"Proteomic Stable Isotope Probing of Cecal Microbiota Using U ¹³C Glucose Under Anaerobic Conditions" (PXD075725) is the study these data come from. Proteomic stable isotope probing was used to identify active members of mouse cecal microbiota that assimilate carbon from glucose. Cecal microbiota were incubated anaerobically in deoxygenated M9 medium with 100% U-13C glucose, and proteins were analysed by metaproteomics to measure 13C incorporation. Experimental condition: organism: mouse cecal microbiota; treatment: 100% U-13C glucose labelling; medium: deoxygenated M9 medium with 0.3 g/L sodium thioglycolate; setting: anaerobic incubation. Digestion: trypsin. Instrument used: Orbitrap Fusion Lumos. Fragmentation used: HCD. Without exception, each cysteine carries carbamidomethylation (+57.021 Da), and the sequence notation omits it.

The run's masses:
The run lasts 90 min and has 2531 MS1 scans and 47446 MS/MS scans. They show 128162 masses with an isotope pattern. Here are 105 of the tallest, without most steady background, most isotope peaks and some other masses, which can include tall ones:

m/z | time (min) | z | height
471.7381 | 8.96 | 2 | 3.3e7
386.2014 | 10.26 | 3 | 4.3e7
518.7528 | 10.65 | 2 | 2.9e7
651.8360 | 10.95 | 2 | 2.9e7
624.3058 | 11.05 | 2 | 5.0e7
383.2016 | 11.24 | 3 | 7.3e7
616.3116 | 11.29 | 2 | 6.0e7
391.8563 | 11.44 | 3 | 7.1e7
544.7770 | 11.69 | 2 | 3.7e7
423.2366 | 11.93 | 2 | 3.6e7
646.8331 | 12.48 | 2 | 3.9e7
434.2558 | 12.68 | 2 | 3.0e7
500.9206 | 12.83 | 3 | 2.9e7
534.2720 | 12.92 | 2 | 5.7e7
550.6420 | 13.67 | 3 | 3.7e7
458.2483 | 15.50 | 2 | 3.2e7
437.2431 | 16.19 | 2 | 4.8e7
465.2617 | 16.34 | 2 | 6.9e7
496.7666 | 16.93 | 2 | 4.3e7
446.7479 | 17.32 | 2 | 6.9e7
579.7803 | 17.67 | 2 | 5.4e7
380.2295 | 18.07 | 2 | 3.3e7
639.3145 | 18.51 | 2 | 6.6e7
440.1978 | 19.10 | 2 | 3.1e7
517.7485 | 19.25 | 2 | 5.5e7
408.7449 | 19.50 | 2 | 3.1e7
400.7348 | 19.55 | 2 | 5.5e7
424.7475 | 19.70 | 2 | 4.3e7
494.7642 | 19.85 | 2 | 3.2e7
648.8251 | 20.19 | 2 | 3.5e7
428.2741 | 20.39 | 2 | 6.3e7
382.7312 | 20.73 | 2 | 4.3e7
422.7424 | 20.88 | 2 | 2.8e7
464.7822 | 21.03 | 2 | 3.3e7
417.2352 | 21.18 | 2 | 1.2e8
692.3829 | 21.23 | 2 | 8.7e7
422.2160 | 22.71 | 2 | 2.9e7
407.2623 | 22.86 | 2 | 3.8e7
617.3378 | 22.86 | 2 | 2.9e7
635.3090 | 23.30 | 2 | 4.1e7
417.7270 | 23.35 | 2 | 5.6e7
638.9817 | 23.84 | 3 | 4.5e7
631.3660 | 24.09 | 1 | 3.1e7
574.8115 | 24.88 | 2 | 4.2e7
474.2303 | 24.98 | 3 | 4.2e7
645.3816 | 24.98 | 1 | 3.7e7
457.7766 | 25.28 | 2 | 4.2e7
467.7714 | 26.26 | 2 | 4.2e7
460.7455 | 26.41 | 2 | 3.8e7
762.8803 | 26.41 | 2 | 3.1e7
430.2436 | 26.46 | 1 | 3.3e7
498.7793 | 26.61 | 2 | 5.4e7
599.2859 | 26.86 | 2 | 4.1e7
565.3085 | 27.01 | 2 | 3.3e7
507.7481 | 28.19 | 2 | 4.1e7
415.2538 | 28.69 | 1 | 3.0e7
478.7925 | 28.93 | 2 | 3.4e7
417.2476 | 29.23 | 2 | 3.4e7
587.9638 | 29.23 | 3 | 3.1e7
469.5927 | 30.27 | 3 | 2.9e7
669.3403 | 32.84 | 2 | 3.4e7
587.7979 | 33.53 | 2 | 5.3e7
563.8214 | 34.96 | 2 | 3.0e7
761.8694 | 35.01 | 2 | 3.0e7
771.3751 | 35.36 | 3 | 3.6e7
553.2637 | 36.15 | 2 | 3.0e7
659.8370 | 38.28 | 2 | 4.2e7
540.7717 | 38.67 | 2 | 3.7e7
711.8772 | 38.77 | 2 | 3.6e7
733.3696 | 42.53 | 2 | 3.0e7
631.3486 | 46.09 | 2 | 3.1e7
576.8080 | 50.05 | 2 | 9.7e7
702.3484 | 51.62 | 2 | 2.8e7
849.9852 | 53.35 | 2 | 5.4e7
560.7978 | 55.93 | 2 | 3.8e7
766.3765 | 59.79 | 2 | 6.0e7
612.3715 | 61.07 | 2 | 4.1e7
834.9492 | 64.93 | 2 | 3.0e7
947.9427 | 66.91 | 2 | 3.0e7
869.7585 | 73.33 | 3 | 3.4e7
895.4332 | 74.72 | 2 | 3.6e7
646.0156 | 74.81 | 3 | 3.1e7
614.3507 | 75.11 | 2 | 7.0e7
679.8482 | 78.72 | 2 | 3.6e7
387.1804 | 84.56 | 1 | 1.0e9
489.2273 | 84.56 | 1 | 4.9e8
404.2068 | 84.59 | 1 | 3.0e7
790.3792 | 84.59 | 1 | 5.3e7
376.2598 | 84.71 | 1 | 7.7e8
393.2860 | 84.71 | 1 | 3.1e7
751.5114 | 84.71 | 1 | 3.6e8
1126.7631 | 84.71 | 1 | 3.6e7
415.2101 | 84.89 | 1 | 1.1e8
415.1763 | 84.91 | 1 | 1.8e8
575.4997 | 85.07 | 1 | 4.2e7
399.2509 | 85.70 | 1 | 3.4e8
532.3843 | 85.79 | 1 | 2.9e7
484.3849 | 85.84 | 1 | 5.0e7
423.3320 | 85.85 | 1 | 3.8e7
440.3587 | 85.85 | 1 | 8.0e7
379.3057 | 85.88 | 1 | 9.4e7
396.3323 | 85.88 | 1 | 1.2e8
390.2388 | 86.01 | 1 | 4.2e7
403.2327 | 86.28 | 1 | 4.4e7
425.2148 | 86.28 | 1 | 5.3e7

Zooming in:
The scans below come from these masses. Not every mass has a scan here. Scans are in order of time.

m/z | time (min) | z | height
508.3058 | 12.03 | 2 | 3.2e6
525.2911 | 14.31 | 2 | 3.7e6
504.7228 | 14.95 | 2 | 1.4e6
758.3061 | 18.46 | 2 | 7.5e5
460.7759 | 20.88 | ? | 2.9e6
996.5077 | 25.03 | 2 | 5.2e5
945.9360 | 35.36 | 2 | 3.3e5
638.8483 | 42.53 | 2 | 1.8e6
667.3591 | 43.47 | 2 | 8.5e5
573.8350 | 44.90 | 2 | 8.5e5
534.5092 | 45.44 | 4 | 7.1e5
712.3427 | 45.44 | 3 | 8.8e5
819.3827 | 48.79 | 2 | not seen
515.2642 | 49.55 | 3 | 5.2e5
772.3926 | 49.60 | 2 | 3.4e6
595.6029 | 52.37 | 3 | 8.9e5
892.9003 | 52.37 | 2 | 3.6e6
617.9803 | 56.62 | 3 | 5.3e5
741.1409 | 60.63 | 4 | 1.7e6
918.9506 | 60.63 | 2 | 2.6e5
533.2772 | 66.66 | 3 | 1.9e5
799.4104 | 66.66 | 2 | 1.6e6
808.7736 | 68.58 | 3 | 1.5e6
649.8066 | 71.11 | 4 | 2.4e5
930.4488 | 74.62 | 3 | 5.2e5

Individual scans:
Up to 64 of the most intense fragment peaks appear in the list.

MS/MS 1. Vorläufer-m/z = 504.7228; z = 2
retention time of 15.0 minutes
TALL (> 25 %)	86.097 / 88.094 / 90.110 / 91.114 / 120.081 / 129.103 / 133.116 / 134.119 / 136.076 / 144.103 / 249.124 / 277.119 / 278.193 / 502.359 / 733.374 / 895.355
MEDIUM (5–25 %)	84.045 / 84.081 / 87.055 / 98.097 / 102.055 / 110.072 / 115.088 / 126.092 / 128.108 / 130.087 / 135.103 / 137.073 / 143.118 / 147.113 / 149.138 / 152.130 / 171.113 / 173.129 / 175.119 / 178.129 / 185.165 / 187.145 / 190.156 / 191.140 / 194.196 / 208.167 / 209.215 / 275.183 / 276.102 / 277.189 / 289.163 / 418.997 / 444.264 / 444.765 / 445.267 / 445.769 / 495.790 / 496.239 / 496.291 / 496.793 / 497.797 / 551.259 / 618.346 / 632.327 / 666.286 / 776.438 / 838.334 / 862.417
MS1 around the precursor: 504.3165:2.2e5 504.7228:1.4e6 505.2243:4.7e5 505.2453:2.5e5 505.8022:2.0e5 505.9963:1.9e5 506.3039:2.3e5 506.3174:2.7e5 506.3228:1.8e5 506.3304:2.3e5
Rank 1: LGGDDFDNR (confidence 99%)
Fragment matches:
* 175.119 = y1 +R
* 289.163 = y2 +N
* 551.259 = y4 +FD
* 666.286 = y5 +D
* 838.334 = y7 +GD
* 895.355 = y8 +G
* 171.113 = b2 +LG
* 143.118 = a2
* 86.097 = imm L/I
* 87.055 = imm N
* 120.081 = imm F

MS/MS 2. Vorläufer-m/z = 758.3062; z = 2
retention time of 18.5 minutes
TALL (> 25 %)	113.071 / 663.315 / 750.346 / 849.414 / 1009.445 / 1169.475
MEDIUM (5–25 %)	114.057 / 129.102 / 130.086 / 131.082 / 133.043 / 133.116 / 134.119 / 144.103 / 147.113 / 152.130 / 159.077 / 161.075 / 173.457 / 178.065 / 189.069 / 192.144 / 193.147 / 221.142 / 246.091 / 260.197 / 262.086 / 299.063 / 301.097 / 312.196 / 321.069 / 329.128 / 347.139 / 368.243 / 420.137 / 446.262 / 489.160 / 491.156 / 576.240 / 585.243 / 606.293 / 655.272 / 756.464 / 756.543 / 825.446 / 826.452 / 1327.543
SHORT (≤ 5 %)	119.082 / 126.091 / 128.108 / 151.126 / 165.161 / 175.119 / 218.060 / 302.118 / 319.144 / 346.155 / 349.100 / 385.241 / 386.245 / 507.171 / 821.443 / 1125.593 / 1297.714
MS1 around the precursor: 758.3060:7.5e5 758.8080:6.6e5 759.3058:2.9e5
Rank 1: GMGTCCVSGCGEIK (confidence 99%)
Fragment matches:
* 147.113 = y1 +K
* 260.197 = y2 +I
* 446.262 = y4 +GE
* 606.293 = y5 +C
* 663.315 = y6 +G
* 750.346 = y7 +S
* 849.414 = y8 +V
* 1009.445 = y9 +C
* 1169.475 = y10 +C
* 585.243 = y10^2+
* 1327.543 = y12 +GT
* 189.069 = b2 +GM
* 246.091 = b3 +G
* 347.139 = b4 +T
* 507.171 = b5 +C
* 129.102 = y1-H2O
* 130.086 = y1-NH3
* 576.240 = y10-H2O^2+
* 655.272 = y12-H2O^2+
* 329.128 = b4-H2O
* 489.160 = b5-H2O
* 161.075 = a2
* 319.144 = a4
* 131.082 = internal GT-CO
* 159.077 = internal GT
* 218.060 = internal GC
* 262.086 = internal TC
* 321.069 = internal CC
* 420.137 = internal CCV
* 133.043 = imm C(cam)

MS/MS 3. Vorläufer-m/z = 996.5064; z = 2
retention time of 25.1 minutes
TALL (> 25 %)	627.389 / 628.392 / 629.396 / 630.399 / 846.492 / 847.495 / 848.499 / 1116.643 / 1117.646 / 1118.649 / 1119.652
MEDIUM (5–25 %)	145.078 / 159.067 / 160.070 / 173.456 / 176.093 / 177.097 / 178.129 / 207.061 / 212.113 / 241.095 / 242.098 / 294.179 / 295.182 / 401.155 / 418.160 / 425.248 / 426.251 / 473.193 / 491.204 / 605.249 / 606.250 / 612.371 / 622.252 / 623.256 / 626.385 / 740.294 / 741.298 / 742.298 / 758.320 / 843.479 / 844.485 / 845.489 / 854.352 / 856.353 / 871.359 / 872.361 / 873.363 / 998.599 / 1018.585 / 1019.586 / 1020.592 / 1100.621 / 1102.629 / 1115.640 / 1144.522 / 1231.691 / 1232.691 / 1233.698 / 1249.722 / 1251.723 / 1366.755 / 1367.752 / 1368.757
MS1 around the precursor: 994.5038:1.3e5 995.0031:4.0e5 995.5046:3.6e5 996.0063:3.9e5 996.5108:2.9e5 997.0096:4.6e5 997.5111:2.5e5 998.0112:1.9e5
Rank 1: none found

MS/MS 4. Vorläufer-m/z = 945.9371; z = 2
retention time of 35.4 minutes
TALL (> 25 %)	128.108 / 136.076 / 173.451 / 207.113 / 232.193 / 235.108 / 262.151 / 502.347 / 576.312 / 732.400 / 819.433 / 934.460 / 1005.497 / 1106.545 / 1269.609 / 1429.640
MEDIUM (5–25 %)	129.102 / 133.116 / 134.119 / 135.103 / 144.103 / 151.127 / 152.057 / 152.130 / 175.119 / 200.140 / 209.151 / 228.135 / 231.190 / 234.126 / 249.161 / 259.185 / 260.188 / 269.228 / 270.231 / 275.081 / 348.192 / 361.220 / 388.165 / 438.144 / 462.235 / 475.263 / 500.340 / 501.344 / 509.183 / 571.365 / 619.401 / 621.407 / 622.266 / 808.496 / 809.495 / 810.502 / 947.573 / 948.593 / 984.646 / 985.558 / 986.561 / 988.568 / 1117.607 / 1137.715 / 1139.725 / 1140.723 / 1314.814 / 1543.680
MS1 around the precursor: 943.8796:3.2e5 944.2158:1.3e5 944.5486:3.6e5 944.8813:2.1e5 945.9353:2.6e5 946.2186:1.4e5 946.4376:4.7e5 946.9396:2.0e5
Rank 1: AYINCYTADSGVTNVSR (confidence 99%)
Fragment matches:
* 175.119 = y1 +R
* 262.151 = y2 +S
* 361.220 = y3 +V
* 475.263 = y4 +N
* 576.312 = y5 +T
* 732.400 = y7 +GV
* 819.433 = y8 +S
* 934.460 = y9 +D
* 1005.497 = y10 +A
* 1106.545 = y11 +T
* 1269.609 = y12 +Y
* 1429.640 = y13 +C
* 1543.680 = y14 +N
* 235.108 = b2 +AY
* 348.192 = b3 +I
* 462.235 = b4 +N
* 622.266 = b5 +C
* 207.113 = a2
* 200.140 = internal IN-CO
* 228.135 = internal IN
* 275.081 = internal NC
* 388.165 = internal INC
* 438.144 = internal NCY
* 136.076 = imm Y

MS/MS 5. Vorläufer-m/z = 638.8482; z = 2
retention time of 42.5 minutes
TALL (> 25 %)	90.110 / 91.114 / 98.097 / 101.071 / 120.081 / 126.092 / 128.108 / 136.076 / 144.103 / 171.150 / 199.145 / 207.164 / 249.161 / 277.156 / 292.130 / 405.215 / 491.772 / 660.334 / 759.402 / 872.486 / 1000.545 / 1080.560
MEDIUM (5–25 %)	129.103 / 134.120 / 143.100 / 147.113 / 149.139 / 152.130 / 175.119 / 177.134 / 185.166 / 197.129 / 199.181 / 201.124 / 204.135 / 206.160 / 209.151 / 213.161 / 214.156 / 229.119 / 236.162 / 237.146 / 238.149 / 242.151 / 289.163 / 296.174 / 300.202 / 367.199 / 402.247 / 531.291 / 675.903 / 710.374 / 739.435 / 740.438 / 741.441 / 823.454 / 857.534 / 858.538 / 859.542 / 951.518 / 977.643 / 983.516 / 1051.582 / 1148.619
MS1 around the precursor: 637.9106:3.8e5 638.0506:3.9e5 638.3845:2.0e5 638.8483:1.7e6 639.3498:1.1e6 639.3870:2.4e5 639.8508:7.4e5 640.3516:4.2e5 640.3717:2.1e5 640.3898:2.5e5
Rank 1: IYQIVEEINR (confidence 99%)
Fragment matches:
* 175.119 = y1 +R
* 289.163 = y2 +N
* 402.247 = y3 +I
* 531.291 = y4 +E
* 660.334 = y5 +E
* 759.402 = y6 +V
* 872.486 = y7 +I
* 1000.545 = y8 +Q
* 277.156 = b2 +IY
* 405.215 = b3 +Q
* 983.516 = y8-NH3
* 491.772 = y8-H2O^2+
* 249.161 = a2
* 101.071 = imm Q
* 136.076 = imm Y

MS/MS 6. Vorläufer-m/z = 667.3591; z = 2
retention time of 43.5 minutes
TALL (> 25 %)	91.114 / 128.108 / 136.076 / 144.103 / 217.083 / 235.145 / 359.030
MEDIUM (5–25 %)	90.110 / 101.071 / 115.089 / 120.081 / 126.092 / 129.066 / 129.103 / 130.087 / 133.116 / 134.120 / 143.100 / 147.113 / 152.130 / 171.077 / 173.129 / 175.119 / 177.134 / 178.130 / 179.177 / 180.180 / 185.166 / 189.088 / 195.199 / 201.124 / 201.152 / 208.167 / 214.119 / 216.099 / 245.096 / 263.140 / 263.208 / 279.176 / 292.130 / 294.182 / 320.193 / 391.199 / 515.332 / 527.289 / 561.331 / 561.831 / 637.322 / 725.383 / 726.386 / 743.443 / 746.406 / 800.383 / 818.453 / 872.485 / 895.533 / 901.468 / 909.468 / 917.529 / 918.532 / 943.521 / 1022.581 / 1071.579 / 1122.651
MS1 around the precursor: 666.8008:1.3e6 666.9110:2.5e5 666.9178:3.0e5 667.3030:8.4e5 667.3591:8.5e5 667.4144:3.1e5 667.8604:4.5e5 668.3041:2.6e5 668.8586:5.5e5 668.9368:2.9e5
Rank 1: YVQAEEVINLR (confidence 99%)
Fragment matches:
* 175.119 = y1 +R
* 515.332 = y4 +INL
* 743.443 = y6 +EV
* 872.485 = y7 +E
* 943.521 = y8 +A
* 1071.579 = y9 +Q
* 263.140 = b2 +YV
* 391.199 = b3 +Q
* 527.289 = y9-H2O^2+
* 235.145 = a2
* 101.071 = imm Q
* 136.076 = imm Y

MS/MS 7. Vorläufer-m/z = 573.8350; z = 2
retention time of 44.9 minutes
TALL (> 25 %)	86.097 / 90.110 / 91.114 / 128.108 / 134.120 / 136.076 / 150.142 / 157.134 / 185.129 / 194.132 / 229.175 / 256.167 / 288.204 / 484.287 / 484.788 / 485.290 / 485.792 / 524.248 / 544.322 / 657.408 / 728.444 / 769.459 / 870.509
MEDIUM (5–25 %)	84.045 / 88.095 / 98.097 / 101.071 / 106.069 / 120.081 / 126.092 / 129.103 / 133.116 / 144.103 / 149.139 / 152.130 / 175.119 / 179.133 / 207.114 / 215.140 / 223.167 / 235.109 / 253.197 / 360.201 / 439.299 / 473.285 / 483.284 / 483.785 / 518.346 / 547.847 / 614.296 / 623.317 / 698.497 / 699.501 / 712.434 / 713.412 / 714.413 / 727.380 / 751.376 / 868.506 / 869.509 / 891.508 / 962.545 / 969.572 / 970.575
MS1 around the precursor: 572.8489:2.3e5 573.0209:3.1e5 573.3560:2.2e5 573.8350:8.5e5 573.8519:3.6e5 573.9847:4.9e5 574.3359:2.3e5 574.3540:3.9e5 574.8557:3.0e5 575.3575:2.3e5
Rank 1: ALAYALAIGGAR (confidence 99%)
Fragment matches:
* 175.119 = y1 +R
* 360.201 = y4 +GGA
* 473.285 = y5 +I
* 544.322 = y6 +A
* 657.408 = y7 +L
* 728.444 = y8 +A
* 891.508 = y9 +Y
* 962.545 = y10 +A
* 185.129 = b2 +AL
* 256.167 = b3 +A
* 769.459 = b8-H2O
* 157.134 = a2
* 86.097 = imm L/I
* 136.076 = imm Y

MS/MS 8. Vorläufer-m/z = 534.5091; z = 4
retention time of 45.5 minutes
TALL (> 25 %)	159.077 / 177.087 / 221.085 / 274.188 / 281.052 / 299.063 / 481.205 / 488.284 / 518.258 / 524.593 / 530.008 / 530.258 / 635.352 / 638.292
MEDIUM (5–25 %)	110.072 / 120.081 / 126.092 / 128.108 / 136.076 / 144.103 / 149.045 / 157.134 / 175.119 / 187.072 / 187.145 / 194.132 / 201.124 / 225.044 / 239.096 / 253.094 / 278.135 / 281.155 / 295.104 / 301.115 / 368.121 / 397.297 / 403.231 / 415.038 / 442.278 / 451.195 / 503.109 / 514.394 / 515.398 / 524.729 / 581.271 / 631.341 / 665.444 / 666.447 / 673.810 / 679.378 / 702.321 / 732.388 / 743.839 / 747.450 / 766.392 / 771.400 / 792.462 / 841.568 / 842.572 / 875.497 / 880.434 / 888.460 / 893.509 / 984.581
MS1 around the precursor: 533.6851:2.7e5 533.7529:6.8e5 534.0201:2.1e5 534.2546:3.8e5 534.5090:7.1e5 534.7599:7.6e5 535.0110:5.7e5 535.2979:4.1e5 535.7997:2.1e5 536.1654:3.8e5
Rank 1: no peptide assigned

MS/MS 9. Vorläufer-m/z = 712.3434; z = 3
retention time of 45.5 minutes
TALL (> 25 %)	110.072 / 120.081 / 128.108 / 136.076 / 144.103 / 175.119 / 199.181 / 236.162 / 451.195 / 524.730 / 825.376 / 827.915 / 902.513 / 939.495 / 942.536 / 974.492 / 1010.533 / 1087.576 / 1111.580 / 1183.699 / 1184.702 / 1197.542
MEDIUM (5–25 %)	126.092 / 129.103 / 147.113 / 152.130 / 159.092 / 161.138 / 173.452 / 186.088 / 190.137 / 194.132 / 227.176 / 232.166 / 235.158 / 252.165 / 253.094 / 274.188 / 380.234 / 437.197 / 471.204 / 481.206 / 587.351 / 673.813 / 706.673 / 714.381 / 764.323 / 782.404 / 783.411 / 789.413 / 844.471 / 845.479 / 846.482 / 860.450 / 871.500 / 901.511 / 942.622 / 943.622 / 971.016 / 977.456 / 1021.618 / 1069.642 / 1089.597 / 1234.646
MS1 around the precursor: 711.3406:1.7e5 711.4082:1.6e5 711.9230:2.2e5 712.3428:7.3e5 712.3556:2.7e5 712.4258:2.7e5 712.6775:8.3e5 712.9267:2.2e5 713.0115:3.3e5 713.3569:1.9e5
Rank 1: not identified

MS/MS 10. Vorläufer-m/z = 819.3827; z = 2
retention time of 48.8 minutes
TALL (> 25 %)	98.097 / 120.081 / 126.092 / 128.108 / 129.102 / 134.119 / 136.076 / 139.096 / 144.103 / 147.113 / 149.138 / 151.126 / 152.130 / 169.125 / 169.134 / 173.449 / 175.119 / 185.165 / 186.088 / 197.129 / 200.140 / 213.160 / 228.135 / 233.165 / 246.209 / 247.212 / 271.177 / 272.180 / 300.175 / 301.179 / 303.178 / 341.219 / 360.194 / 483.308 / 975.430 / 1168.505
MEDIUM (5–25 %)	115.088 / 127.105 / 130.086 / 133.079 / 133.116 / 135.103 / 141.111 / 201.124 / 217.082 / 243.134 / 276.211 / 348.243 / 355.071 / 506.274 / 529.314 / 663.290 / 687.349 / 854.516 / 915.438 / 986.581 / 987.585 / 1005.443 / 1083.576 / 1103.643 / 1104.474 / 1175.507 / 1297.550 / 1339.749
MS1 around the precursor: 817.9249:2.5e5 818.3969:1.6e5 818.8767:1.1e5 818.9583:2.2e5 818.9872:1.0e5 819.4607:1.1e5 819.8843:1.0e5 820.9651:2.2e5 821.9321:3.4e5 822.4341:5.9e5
Rank 1: NLLEYDQVMNDQR (confidence 99%)
Fragment matches:
* 175.119 = y1 +R
* 303.178 = y2 +Q
* 663.290 = y5 +MND
* 1005.443 = y8 +DQV
* 1168.505 = y9 +Y
* 1297.550 = y10 +E
* 228.135 = b2 +NL
* 341.219 = b3 +L
* 200.140 = a2
* 136.076 = imm Y

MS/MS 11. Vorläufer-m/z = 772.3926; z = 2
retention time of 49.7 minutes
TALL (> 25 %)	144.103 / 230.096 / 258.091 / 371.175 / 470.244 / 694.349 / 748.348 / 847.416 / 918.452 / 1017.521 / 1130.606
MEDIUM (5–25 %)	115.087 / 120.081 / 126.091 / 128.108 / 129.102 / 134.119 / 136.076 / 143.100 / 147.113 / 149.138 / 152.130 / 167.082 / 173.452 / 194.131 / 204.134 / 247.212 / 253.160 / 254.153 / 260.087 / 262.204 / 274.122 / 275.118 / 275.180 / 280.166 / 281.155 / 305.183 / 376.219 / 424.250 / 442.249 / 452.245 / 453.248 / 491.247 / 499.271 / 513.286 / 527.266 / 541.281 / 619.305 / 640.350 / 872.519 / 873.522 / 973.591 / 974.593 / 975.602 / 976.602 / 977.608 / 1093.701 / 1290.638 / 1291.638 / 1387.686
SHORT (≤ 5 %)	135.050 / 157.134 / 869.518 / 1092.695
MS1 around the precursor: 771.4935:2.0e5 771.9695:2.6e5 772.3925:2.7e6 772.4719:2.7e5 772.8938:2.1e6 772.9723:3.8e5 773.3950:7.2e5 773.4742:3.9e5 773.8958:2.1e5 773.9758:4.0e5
Rank 1: GVPCLVAVEQDATGK (confidence 99%)
Fragment matches:
* 147.113 = y1 +K
* 204.134 = y2 +G
* 305.183 = y3 +T
* 376.219 = y4 +A
* 491.247 = y5 +D
* 619.305 = y6 +Q
* 748.348 = y7 +E
* 847.416 = y8 +V
* 918.452 = y9 +A
* 1017.521 = y10 +V
* 1130.606 = y11 +L
* 1290.638 = y12 +C
* 1387.686 = y13 +P
* 694.349 = y13^2+
* 254.153 = b3 +GVP
* 527.266 = b5 +CL
* 129.102 = a2
* 499.271 = a5
* 230.096 = internal PC-CO
* 258.091 = internal PC
* 274.122 = internal CL
* 371.175 = internal PCL
* 470.244 = internal VPCL
* 541.281 = internal PCLVA
* 640.350 = internal PCLVAV
* 1291.638 = y12 iso1

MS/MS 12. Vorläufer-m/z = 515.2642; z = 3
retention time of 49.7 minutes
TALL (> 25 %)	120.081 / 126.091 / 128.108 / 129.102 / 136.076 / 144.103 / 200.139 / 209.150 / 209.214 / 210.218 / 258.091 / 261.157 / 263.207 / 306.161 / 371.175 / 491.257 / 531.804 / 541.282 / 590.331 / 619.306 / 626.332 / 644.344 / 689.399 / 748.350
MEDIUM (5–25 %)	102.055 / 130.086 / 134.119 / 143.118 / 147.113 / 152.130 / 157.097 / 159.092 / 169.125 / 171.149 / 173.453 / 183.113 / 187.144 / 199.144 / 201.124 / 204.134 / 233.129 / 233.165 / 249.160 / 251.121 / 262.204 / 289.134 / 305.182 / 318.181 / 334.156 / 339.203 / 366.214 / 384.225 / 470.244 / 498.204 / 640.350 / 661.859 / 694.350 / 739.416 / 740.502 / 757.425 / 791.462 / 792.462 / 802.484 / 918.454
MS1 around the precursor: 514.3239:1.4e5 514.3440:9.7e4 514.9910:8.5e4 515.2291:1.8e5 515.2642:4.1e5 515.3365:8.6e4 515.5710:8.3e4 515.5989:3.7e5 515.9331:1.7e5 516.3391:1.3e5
The same neutral mass as scan 11, at another charge and at about the same time. The peaks in common include scan 11's y1, y2, y3, y6, y7, y9 and y13^2+.
Rank 1: GVPCLVAVEQDATGK (confidence 99%)
Fragment matches:
* 147.113 = y1 +K
* 204.134 = y2 +G
* 305.182 = y3 +T
* 619.306 = y6 +QDA
* 748.350 = y7 +E
* 918.454 = y9 +AV
* 694.350 = y13^2+
* 157.097 = b2 +GV
* 626.332 = b6
* 130.086 = y1-NH3
* 129.102 = a2
* 102.055 = imm E

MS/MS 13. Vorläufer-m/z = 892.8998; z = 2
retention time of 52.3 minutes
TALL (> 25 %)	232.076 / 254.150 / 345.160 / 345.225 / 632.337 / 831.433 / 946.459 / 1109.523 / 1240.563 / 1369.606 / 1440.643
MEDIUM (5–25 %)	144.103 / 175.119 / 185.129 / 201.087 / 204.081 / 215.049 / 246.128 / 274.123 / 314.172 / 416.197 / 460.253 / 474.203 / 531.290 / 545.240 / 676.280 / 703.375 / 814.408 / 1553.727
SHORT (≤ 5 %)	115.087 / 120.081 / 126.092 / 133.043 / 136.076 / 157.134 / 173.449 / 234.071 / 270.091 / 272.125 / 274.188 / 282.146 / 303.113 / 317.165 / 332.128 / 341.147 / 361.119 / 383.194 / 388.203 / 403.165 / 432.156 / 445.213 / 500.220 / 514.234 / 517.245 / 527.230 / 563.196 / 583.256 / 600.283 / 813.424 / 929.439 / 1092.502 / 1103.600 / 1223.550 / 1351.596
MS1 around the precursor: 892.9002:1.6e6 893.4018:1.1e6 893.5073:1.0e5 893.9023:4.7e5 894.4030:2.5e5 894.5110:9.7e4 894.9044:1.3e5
Rank 1: ACIAEMYDQATADAVR (confidence 99%)
Fragment matches:
* 175.119 = y1 +R
* 274.188 = y2 +V
* 345.225 = y3 +A
* 460.253 = y4 +D
* 531.290 = y5 +A
* 632.337 = y6 +T
* 703.375 = y7 +A
* 831.433 = y8 +Q
* 946.459 = y9 +D
* 1109.523 = y10 +Y
* 1240.563 = y11 +M
* 1369.606 = y12 +E
* 1440.643 = y13 +A
* 1553.727 = y14 +I
* 232.076 = b2 +AC
* 345.160 = b3 +I
* 416.197 = b4 +A
* 545.240 = b5 +E
* 676.280 = b6 +M
* 813.424 = y8-H2O
* 814.408 = y8-NH3
* 929.439 = y9-NH3
* 1092.502 = y10-NH3
* 1223.550 = y11-NH3
* 1351.596 = y12-H2O
* 527.230 = b5-H2O
* 204.081 = a2
* 317.165 = a3
* 388.203 = a4
* 517.245 = a5
* 157.134 = internal IA-CO
* 185.129 = internal IA
* 201.087 = internal AE
* 246.128 = internal CI-CO
* 274.123 = internal CI
* 314.172 = internal IAE
* 332.128 = internal AEM
* 445.213 = internal IAEM
* 474.203 = internal CIAE
* 133.043 = imm C(cam)
* 136.076 = imm Y

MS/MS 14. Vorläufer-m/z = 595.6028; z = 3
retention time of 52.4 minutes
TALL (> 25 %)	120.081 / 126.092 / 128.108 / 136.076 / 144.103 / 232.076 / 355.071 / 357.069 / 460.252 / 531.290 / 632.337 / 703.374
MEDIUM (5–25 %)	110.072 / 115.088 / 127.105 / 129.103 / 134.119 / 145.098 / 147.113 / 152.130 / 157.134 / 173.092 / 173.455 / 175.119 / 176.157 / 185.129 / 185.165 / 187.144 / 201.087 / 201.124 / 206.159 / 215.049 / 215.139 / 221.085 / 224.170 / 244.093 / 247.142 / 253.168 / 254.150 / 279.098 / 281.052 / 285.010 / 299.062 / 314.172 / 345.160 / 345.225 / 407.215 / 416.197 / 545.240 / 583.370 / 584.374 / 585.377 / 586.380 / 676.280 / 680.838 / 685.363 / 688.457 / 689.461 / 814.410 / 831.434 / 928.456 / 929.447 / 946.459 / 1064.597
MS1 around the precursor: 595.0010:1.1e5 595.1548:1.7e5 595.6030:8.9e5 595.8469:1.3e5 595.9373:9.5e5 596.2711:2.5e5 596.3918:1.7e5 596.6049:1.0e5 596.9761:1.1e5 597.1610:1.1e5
Same neutral mass as scan 13, at another charge and at about the same time. Shared peaks include that scan's y1, y3, y4, y5, y6, y7, y8 and y9.
Rank 1: ACIAEMYDQATADAVR (confidence 99%)
Fragment matches:
* 175.119 = y1 +R
* 345.225 = y3 +AV
* 460.252 = y4 +D
* 531.290 = y5 +A
* 632.337 = y6 +T
* 703.374 = y7 +A
* 831.434 = y8 +Q
* 946.459 = y9 +D
* 232.076 = b2 +AC
* 345.160 = b3 +I
* 416.197 = b4 +A
* 545.240 = b5 +E
* 676.280 = b6 +M
* 685.363 = y7-H2O
* 814.410 = y8-NH3
* 407.215 = y8-H2O^2+
* 928.456 = y9-H2O
* 314.172 = internal IAE
* 136.076 = imm Y

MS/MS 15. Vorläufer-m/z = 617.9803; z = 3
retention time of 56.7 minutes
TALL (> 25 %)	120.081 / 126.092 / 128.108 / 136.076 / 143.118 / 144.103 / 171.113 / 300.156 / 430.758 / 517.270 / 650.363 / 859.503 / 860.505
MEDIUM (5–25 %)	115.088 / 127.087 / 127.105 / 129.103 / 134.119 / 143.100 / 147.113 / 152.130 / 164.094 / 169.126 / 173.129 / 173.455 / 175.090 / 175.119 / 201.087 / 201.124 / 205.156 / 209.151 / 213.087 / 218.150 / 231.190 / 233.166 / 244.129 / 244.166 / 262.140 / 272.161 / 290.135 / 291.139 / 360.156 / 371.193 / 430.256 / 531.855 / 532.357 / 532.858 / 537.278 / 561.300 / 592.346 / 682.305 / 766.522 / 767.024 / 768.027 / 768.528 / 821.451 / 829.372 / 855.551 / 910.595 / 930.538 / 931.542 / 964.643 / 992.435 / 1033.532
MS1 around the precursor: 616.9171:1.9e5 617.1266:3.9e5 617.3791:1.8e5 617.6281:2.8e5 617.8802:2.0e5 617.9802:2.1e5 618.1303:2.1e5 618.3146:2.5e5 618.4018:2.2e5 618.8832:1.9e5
Rank 1: THLANLPIYFEYQDK (confidence 99%)
Fragment matches:
* 147.113 = y1 +K
* 262.140 = y2 +D
* 682.305 = y5 +EYQ
* 829.372 = y6 +F
* 992.435 = y7 +Y
* 537.278 = b5
* 650.363 = b6 +L
* 860.505 = b8 +PI
* 430.758 = b8^2+
* 129.103 = y1-H2O
* 244.129 = y2-H2O
* 120.081 = imm F
* 136.076 = imm Y

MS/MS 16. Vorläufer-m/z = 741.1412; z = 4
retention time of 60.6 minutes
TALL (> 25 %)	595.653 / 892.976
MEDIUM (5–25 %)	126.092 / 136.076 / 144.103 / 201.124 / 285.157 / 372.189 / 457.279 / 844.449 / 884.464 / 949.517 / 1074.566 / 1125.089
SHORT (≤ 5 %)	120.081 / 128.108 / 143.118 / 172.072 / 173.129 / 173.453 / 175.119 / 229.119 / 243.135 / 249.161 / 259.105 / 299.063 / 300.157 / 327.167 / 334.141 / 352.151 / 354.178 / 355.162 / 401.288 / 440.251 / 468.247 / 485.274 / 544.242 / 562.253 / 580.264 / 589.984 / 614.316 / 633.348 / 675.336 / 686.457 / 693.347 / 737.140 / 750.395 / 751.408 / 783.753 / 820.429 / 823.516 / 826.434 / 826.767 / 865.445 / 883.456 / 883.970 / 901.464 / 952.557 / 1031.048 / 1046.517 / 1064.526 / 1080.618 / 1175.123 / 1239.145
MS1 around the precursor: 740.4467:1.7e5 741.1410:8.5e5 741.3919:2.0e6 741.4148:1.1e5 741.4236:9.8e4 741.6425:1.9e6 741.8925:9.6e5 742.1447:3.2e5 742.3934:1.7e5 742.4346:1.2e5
Rank 1: LSNGIEVTSYIPGEGHNLQEHSVVLIR (confidence 99%)
Fragment matches:
* 175.119 = y1 +R
* 401.288 = y3 +LI
* 686.457 = y6 +SVV
* 823.516 = y7 +H
* 952.557 = y8 +E
* 1080.618 = y9 +Q
* 844.449 = y15^2+
* 892.976 = y16^2+ +P
* 595.653 = y16^3+
* 949.517 = y17^2+ +I
* 633.348 = y17^3+
* 1031.048 = y18^2+ +Y
* 1074.566 = y19^2+ +S
* 1125.089 = y20^2+ +T
* 750.395 = y20^3+
* 1239.145 = y22^2+ +EV
* 826.434 = y22^3+
* 201.124 = b2 +LS
* 372.189 = b4 +NG
* 485.274 = b5 +I
* 614.316 = b6 +E
* 901.464 = b9 +VTS
* 1064.526 = b10 +Y
* 883.970 = y16-H2O^2+
* 884.464 = y16-NH3^2+
* 354.178 = b4-H2O
* 355.162 = b4-NH3
* 468.247 = b5-NH3
* 883.456 = b9-H2O
* 1046.517 = b10-H2O
* 173.129 = a2
* 457.279 = a5
* 172.072 = internal NG
* 229.119 = internal EV
* 243.135 = internal IE
* 259.105 = internal SNG
* 285.157 = internal NGI
* 300.157 = internal GIE
* 334.141 = internal TSY-H2O
* 352.151 = internal TSY
* 136.076 = imm Y
* 826.767 = y22^3+ iso1

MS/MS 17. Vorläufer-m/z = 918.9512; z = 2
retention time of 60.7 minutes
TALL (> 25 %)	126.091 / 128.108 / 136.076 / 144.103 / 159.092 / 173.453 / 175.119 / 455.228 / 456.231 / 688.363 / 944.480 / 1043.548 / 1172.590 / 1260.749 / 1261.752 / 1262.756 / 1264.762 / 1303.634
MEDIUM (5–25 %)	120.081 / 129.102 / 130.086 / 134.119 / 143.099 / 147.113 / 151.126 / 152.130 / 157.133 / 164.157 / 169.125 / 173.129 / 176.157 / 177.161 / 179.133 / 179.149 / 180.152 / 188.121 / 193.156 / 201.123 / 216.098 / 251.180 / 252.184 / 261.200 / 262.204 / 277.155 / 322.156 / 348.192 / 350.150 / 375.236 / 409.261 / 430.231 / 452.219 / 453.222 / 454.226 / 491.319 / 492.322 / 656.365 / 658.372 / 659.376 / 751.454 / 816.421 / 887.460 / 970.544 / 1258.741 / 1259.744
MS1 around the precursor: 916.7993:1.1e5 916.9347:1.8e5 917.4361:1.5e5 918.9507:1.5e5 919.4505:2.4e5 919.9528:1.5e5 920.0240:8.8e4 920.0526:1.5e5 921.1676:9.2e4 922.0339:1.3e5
Rank 1: ALYWMEVGAQPTDTVR (confidence 99%)
Fragment matches:
* 175.119 = y1 +R
* 375.236 = y3 +TV
* 688.363 = y6 +PTD
* 816.421 = y7 +Q
* 887.460 = y8 +A
* 944.480 = y9 +G
* 1043.548 = y10 +V
* 1172.590 = y11 +E
* 1303.634 = y12 +M
* 348.192 = b3 +ALY
* 157.133 = a2
* 136.076 = imm Y
* 159.092 = imm W

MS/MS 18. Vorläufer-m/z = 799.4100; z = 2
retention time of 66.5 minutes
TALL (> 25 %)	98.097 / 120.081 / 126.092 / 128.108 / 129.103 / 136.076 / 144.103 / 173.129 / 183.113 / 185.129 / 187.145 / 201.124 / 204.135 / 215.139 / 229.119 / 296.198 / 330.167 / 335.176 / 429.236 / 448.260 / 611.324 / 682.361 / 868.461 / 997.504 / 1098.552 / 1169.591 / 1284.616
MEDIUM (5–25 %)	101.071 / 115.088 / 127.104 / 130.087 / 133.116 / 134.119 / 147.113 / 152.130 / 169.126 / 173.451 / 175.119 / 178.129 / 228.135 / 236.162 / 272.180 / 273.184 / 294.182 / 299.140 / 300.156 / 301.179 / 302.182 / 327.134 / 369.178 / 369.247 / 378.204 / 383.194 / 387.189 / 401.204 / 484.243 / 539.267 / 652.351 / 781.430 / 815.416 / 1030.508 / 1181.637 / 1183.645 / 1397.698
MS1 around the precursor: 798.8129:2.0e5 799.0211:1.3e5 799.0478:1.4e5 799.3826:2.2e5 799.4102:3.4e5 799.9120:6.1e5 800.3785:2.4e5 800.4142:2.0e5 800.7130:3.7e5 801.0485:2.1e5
Rank 1: VTLDATESVAYIMGK (confidence 99%)
Fragment matches:
* 147.113 = y1 +K
* 204.135 = y2 +G
* 335.176 = y3 +M
* 448.260 = y4 +I
* 611.324 = y5 +Y
* 682.361 = y6 +A
* 781.430 = y7 +V
* 868.461 = y8 +S
* 997.504 = y9 +E
* 1098.552 = y10 +T
* 1169.591 = y11 +A
* 1284.616 = y12 +D
* 1397.698 = y13 +L
* 201.124 = b2 +VT
* 429.236 = b4 +LD
* 129.103 = y1-H2O
* 130.087 = y1-NH3
* 183.113 = b2-H2O
* 296.198 = b3-H2O
* 173.129 = a2
* 187.145 = internal TL-CO
* 215.139 = internal TL
* 229.119 = internal LD
* 300.156 = internal LDA
* 330.167 = internal TLD
* 387.189 = internal ESVA
* 401.204 = internal TLDA
* 136.076 = imm Y

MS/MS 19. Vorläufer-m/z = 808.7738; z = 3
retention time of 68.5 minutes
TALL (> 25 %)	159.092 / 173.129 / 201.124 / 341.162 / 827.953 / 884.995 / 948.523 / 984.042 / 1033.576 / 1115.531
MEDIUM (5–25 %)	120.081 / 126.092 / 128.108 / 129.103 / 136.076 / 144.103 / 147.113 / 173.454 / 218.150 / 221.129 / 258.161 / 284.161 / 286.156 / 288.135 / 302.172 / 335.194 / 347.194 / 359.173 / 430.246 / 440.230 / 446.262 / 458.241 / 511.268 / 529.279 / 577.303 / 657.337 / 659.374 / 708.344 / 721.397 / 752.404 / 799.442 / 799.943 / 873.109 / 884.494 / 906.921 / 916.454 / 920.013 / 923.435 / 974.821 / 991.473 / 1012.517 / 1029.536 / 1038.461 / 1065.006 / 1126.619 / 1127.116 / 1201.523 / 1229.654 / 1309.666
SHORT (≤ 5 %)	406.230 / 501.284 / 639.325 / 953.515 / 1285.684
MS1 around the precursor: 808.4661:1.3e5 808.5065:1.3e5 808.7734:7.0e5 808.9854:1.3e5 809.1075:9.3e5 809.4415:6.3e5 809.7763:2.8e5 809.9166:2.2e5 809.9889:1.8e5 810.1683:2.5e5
Rank 1: ATWVAGALGGVRPEVMGIGPVASTK (confidence 99%)
Fragment matches:
* 147.113 = y1 +K
* 335.194 = y3 +ST
* 406.230 = y4 +A
* 659.374 = y7 +GPV
* 1285.684 = y13
* 721.397 = y14^2+ +R
* 799.442 = y16^2+ +GV
* 827.953 = y17^2+ +G
* 884.494 = y18^2+ +L
* 920.013 = y19^2+ +A
* 948.523 = y20^2+ +G
* 984.042 = y21^2+ +A
* 1033.576 = y22^2+ +V
* 1126.619 = y23^2+ +W
* 359.173 = b3 +ATW
* 458.241 = b4 +V
* 529.279 = b5 +A
* 657.337 = b7 +GA
* 129.103 = y1-H2O
* 341.162 = b3-H2O
* 440.230 = b4-H2O
* 511.268 = b5-H2O
* 639.325 = b7-H2O
* 752.404 = b8-H2O
* 430.246 = a4
* 501.284 = a5
* 258.161 = internal WV-CO
* 286.156 = internal WV
* 288.135 = internal TW
* 799.943 = y16^2+ iso1
* 884.995 = y18^2+ iso1
* 1127.116 = y23^2+ iso1

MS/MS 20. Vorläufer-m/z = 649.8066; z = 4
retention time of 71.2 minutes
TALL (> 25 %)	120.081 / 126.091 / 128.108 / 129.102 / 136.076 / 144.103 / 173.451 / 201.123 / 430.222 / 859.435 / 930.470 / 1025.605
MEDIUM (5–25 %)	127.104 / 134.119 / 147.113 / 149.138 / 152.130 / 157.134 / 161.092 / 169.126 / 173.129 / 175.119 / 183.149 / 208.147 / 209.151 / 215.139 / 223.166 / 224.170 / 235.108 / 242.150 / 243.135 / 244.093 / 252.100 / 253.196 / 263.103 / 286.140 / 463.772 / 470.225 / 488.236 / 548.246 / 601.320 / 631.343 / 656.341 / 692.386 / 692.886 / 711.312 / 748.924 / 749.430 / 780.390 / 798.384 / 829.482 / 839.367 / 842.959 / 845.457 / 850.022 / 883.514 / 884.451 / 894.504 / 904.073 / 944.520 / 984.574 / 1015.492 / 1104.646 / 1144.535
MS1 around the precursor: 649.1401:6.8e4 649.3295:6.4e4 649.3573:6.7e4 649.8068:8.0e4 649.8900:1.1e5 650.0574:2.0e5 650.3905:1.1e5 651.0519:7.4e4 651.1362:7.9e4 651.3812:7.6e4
Rank 1: ASDTIISAASCTTNCLAPMADALNK (confidence 90%)
Fragment matches:
* 147.113 = y1 +K
* 631.343 = y6
* 859.435 = y8 +PM
* 430.222 = y8^2+
* 930.470 = y9 +A
* 488.236 = b5
* 601.320 = b6 +I
* 129.102 = y1-H2O
* 470.225 = b5-H2O

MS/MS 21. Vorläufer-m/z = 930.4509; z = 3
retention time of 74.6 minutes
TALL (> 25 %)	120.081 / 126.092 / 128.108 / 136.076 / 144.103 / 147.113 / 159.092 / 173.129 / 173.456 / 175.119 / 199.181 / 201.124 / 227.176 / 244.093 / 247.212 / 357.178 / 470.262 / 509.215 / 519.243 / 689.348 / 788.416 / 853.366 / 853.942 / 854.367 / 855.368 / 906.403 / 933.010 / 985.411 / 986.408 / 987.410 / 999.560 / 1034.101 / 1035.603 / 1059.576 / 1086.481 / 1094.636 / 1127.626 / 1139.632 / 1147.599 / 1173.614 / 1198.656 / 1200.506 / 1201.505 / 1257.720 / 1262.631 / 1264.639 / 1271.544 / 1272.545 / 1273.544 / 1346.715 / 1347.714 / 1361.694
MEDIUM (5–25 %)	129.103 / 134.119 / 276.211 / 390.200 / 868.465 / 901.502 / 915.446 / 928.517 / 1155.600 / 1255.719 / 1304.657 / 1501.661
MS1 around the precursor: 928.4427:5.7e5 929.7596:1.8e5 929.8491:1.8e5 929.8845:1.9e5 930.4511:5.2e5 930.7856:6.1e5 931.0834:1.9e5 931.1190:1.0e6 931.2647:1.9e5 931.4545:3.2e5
Rank 1: TVTDGEAAGIVNGNWMNGTLVGIEDQK (confidence 90%)
Fragment matches:
* 147.113 = y1 +K
* 390.200 = y3 +DQ
* 519.243 = y4 +E
* 689.348 = y6 +GI
* 788.416 = y7 +V
* 901.502 = y8 +L
* 1059.576 = y10 +GT
* 1173.614 = y11 +N
* 1304.657 = y12 +M
* 201.124 = b2 +TV
* 915.446 = b10
* 129.103 = y1-H2O
* 1155.600 = y11-H2O
* 173.129 = a2
* 159.092 = imm W

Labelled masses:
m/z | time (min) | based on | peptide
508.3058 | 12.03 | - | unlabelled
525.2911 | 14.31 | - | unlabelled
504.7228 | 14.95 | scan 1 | LGGDDFDNR
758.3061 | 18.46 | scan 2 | GMGTCCVSGCGEIK
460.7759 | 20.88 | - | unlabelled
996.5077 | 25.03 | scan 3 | unlabelled
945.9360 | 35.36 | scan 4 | AYINCYTADSGVTNVSR
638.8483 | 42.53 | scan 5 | IYQIVEEINR
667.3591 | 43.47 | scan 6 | YVQAEEVINLR
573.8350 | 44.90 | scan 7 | ALAYALAIGGAR
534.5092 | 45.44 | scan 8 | unlabelled
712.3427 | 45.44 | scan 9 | unlabelled
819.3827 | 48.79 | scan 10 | NLLEYDQVMNDQR
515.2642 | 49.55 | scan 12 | GVPCLVAVEQDATGK
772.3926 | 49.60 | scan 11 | GVPCLVAVEQDATGK
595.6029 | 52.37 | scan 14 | ACIAEMYDQATADAVR
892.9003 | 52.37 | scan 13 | ACIAEMYDQATADAVR
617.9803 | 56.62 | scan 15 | THLANLPIYFEYQDK
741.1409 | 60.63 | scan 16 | LSNGIEVTSYIPGEGHNLQEHSVVLIR
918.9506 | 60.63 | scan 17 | ALYWMEVGAQPTDTVR
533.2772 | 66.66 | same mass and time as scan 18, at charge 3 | VTLDATESVAYIMGK
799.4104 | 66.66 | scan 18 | VTLDATESVAYIMGK
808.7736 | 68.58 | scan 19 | ATWVAGALGGVRPEVMGIGPVASTK
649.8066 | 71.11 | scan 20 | ASDTIISAASCTTNCLAPMADALNK
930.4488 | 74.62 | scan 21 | TVTDGEAAGIVNGNWMNGTLVGIEDQK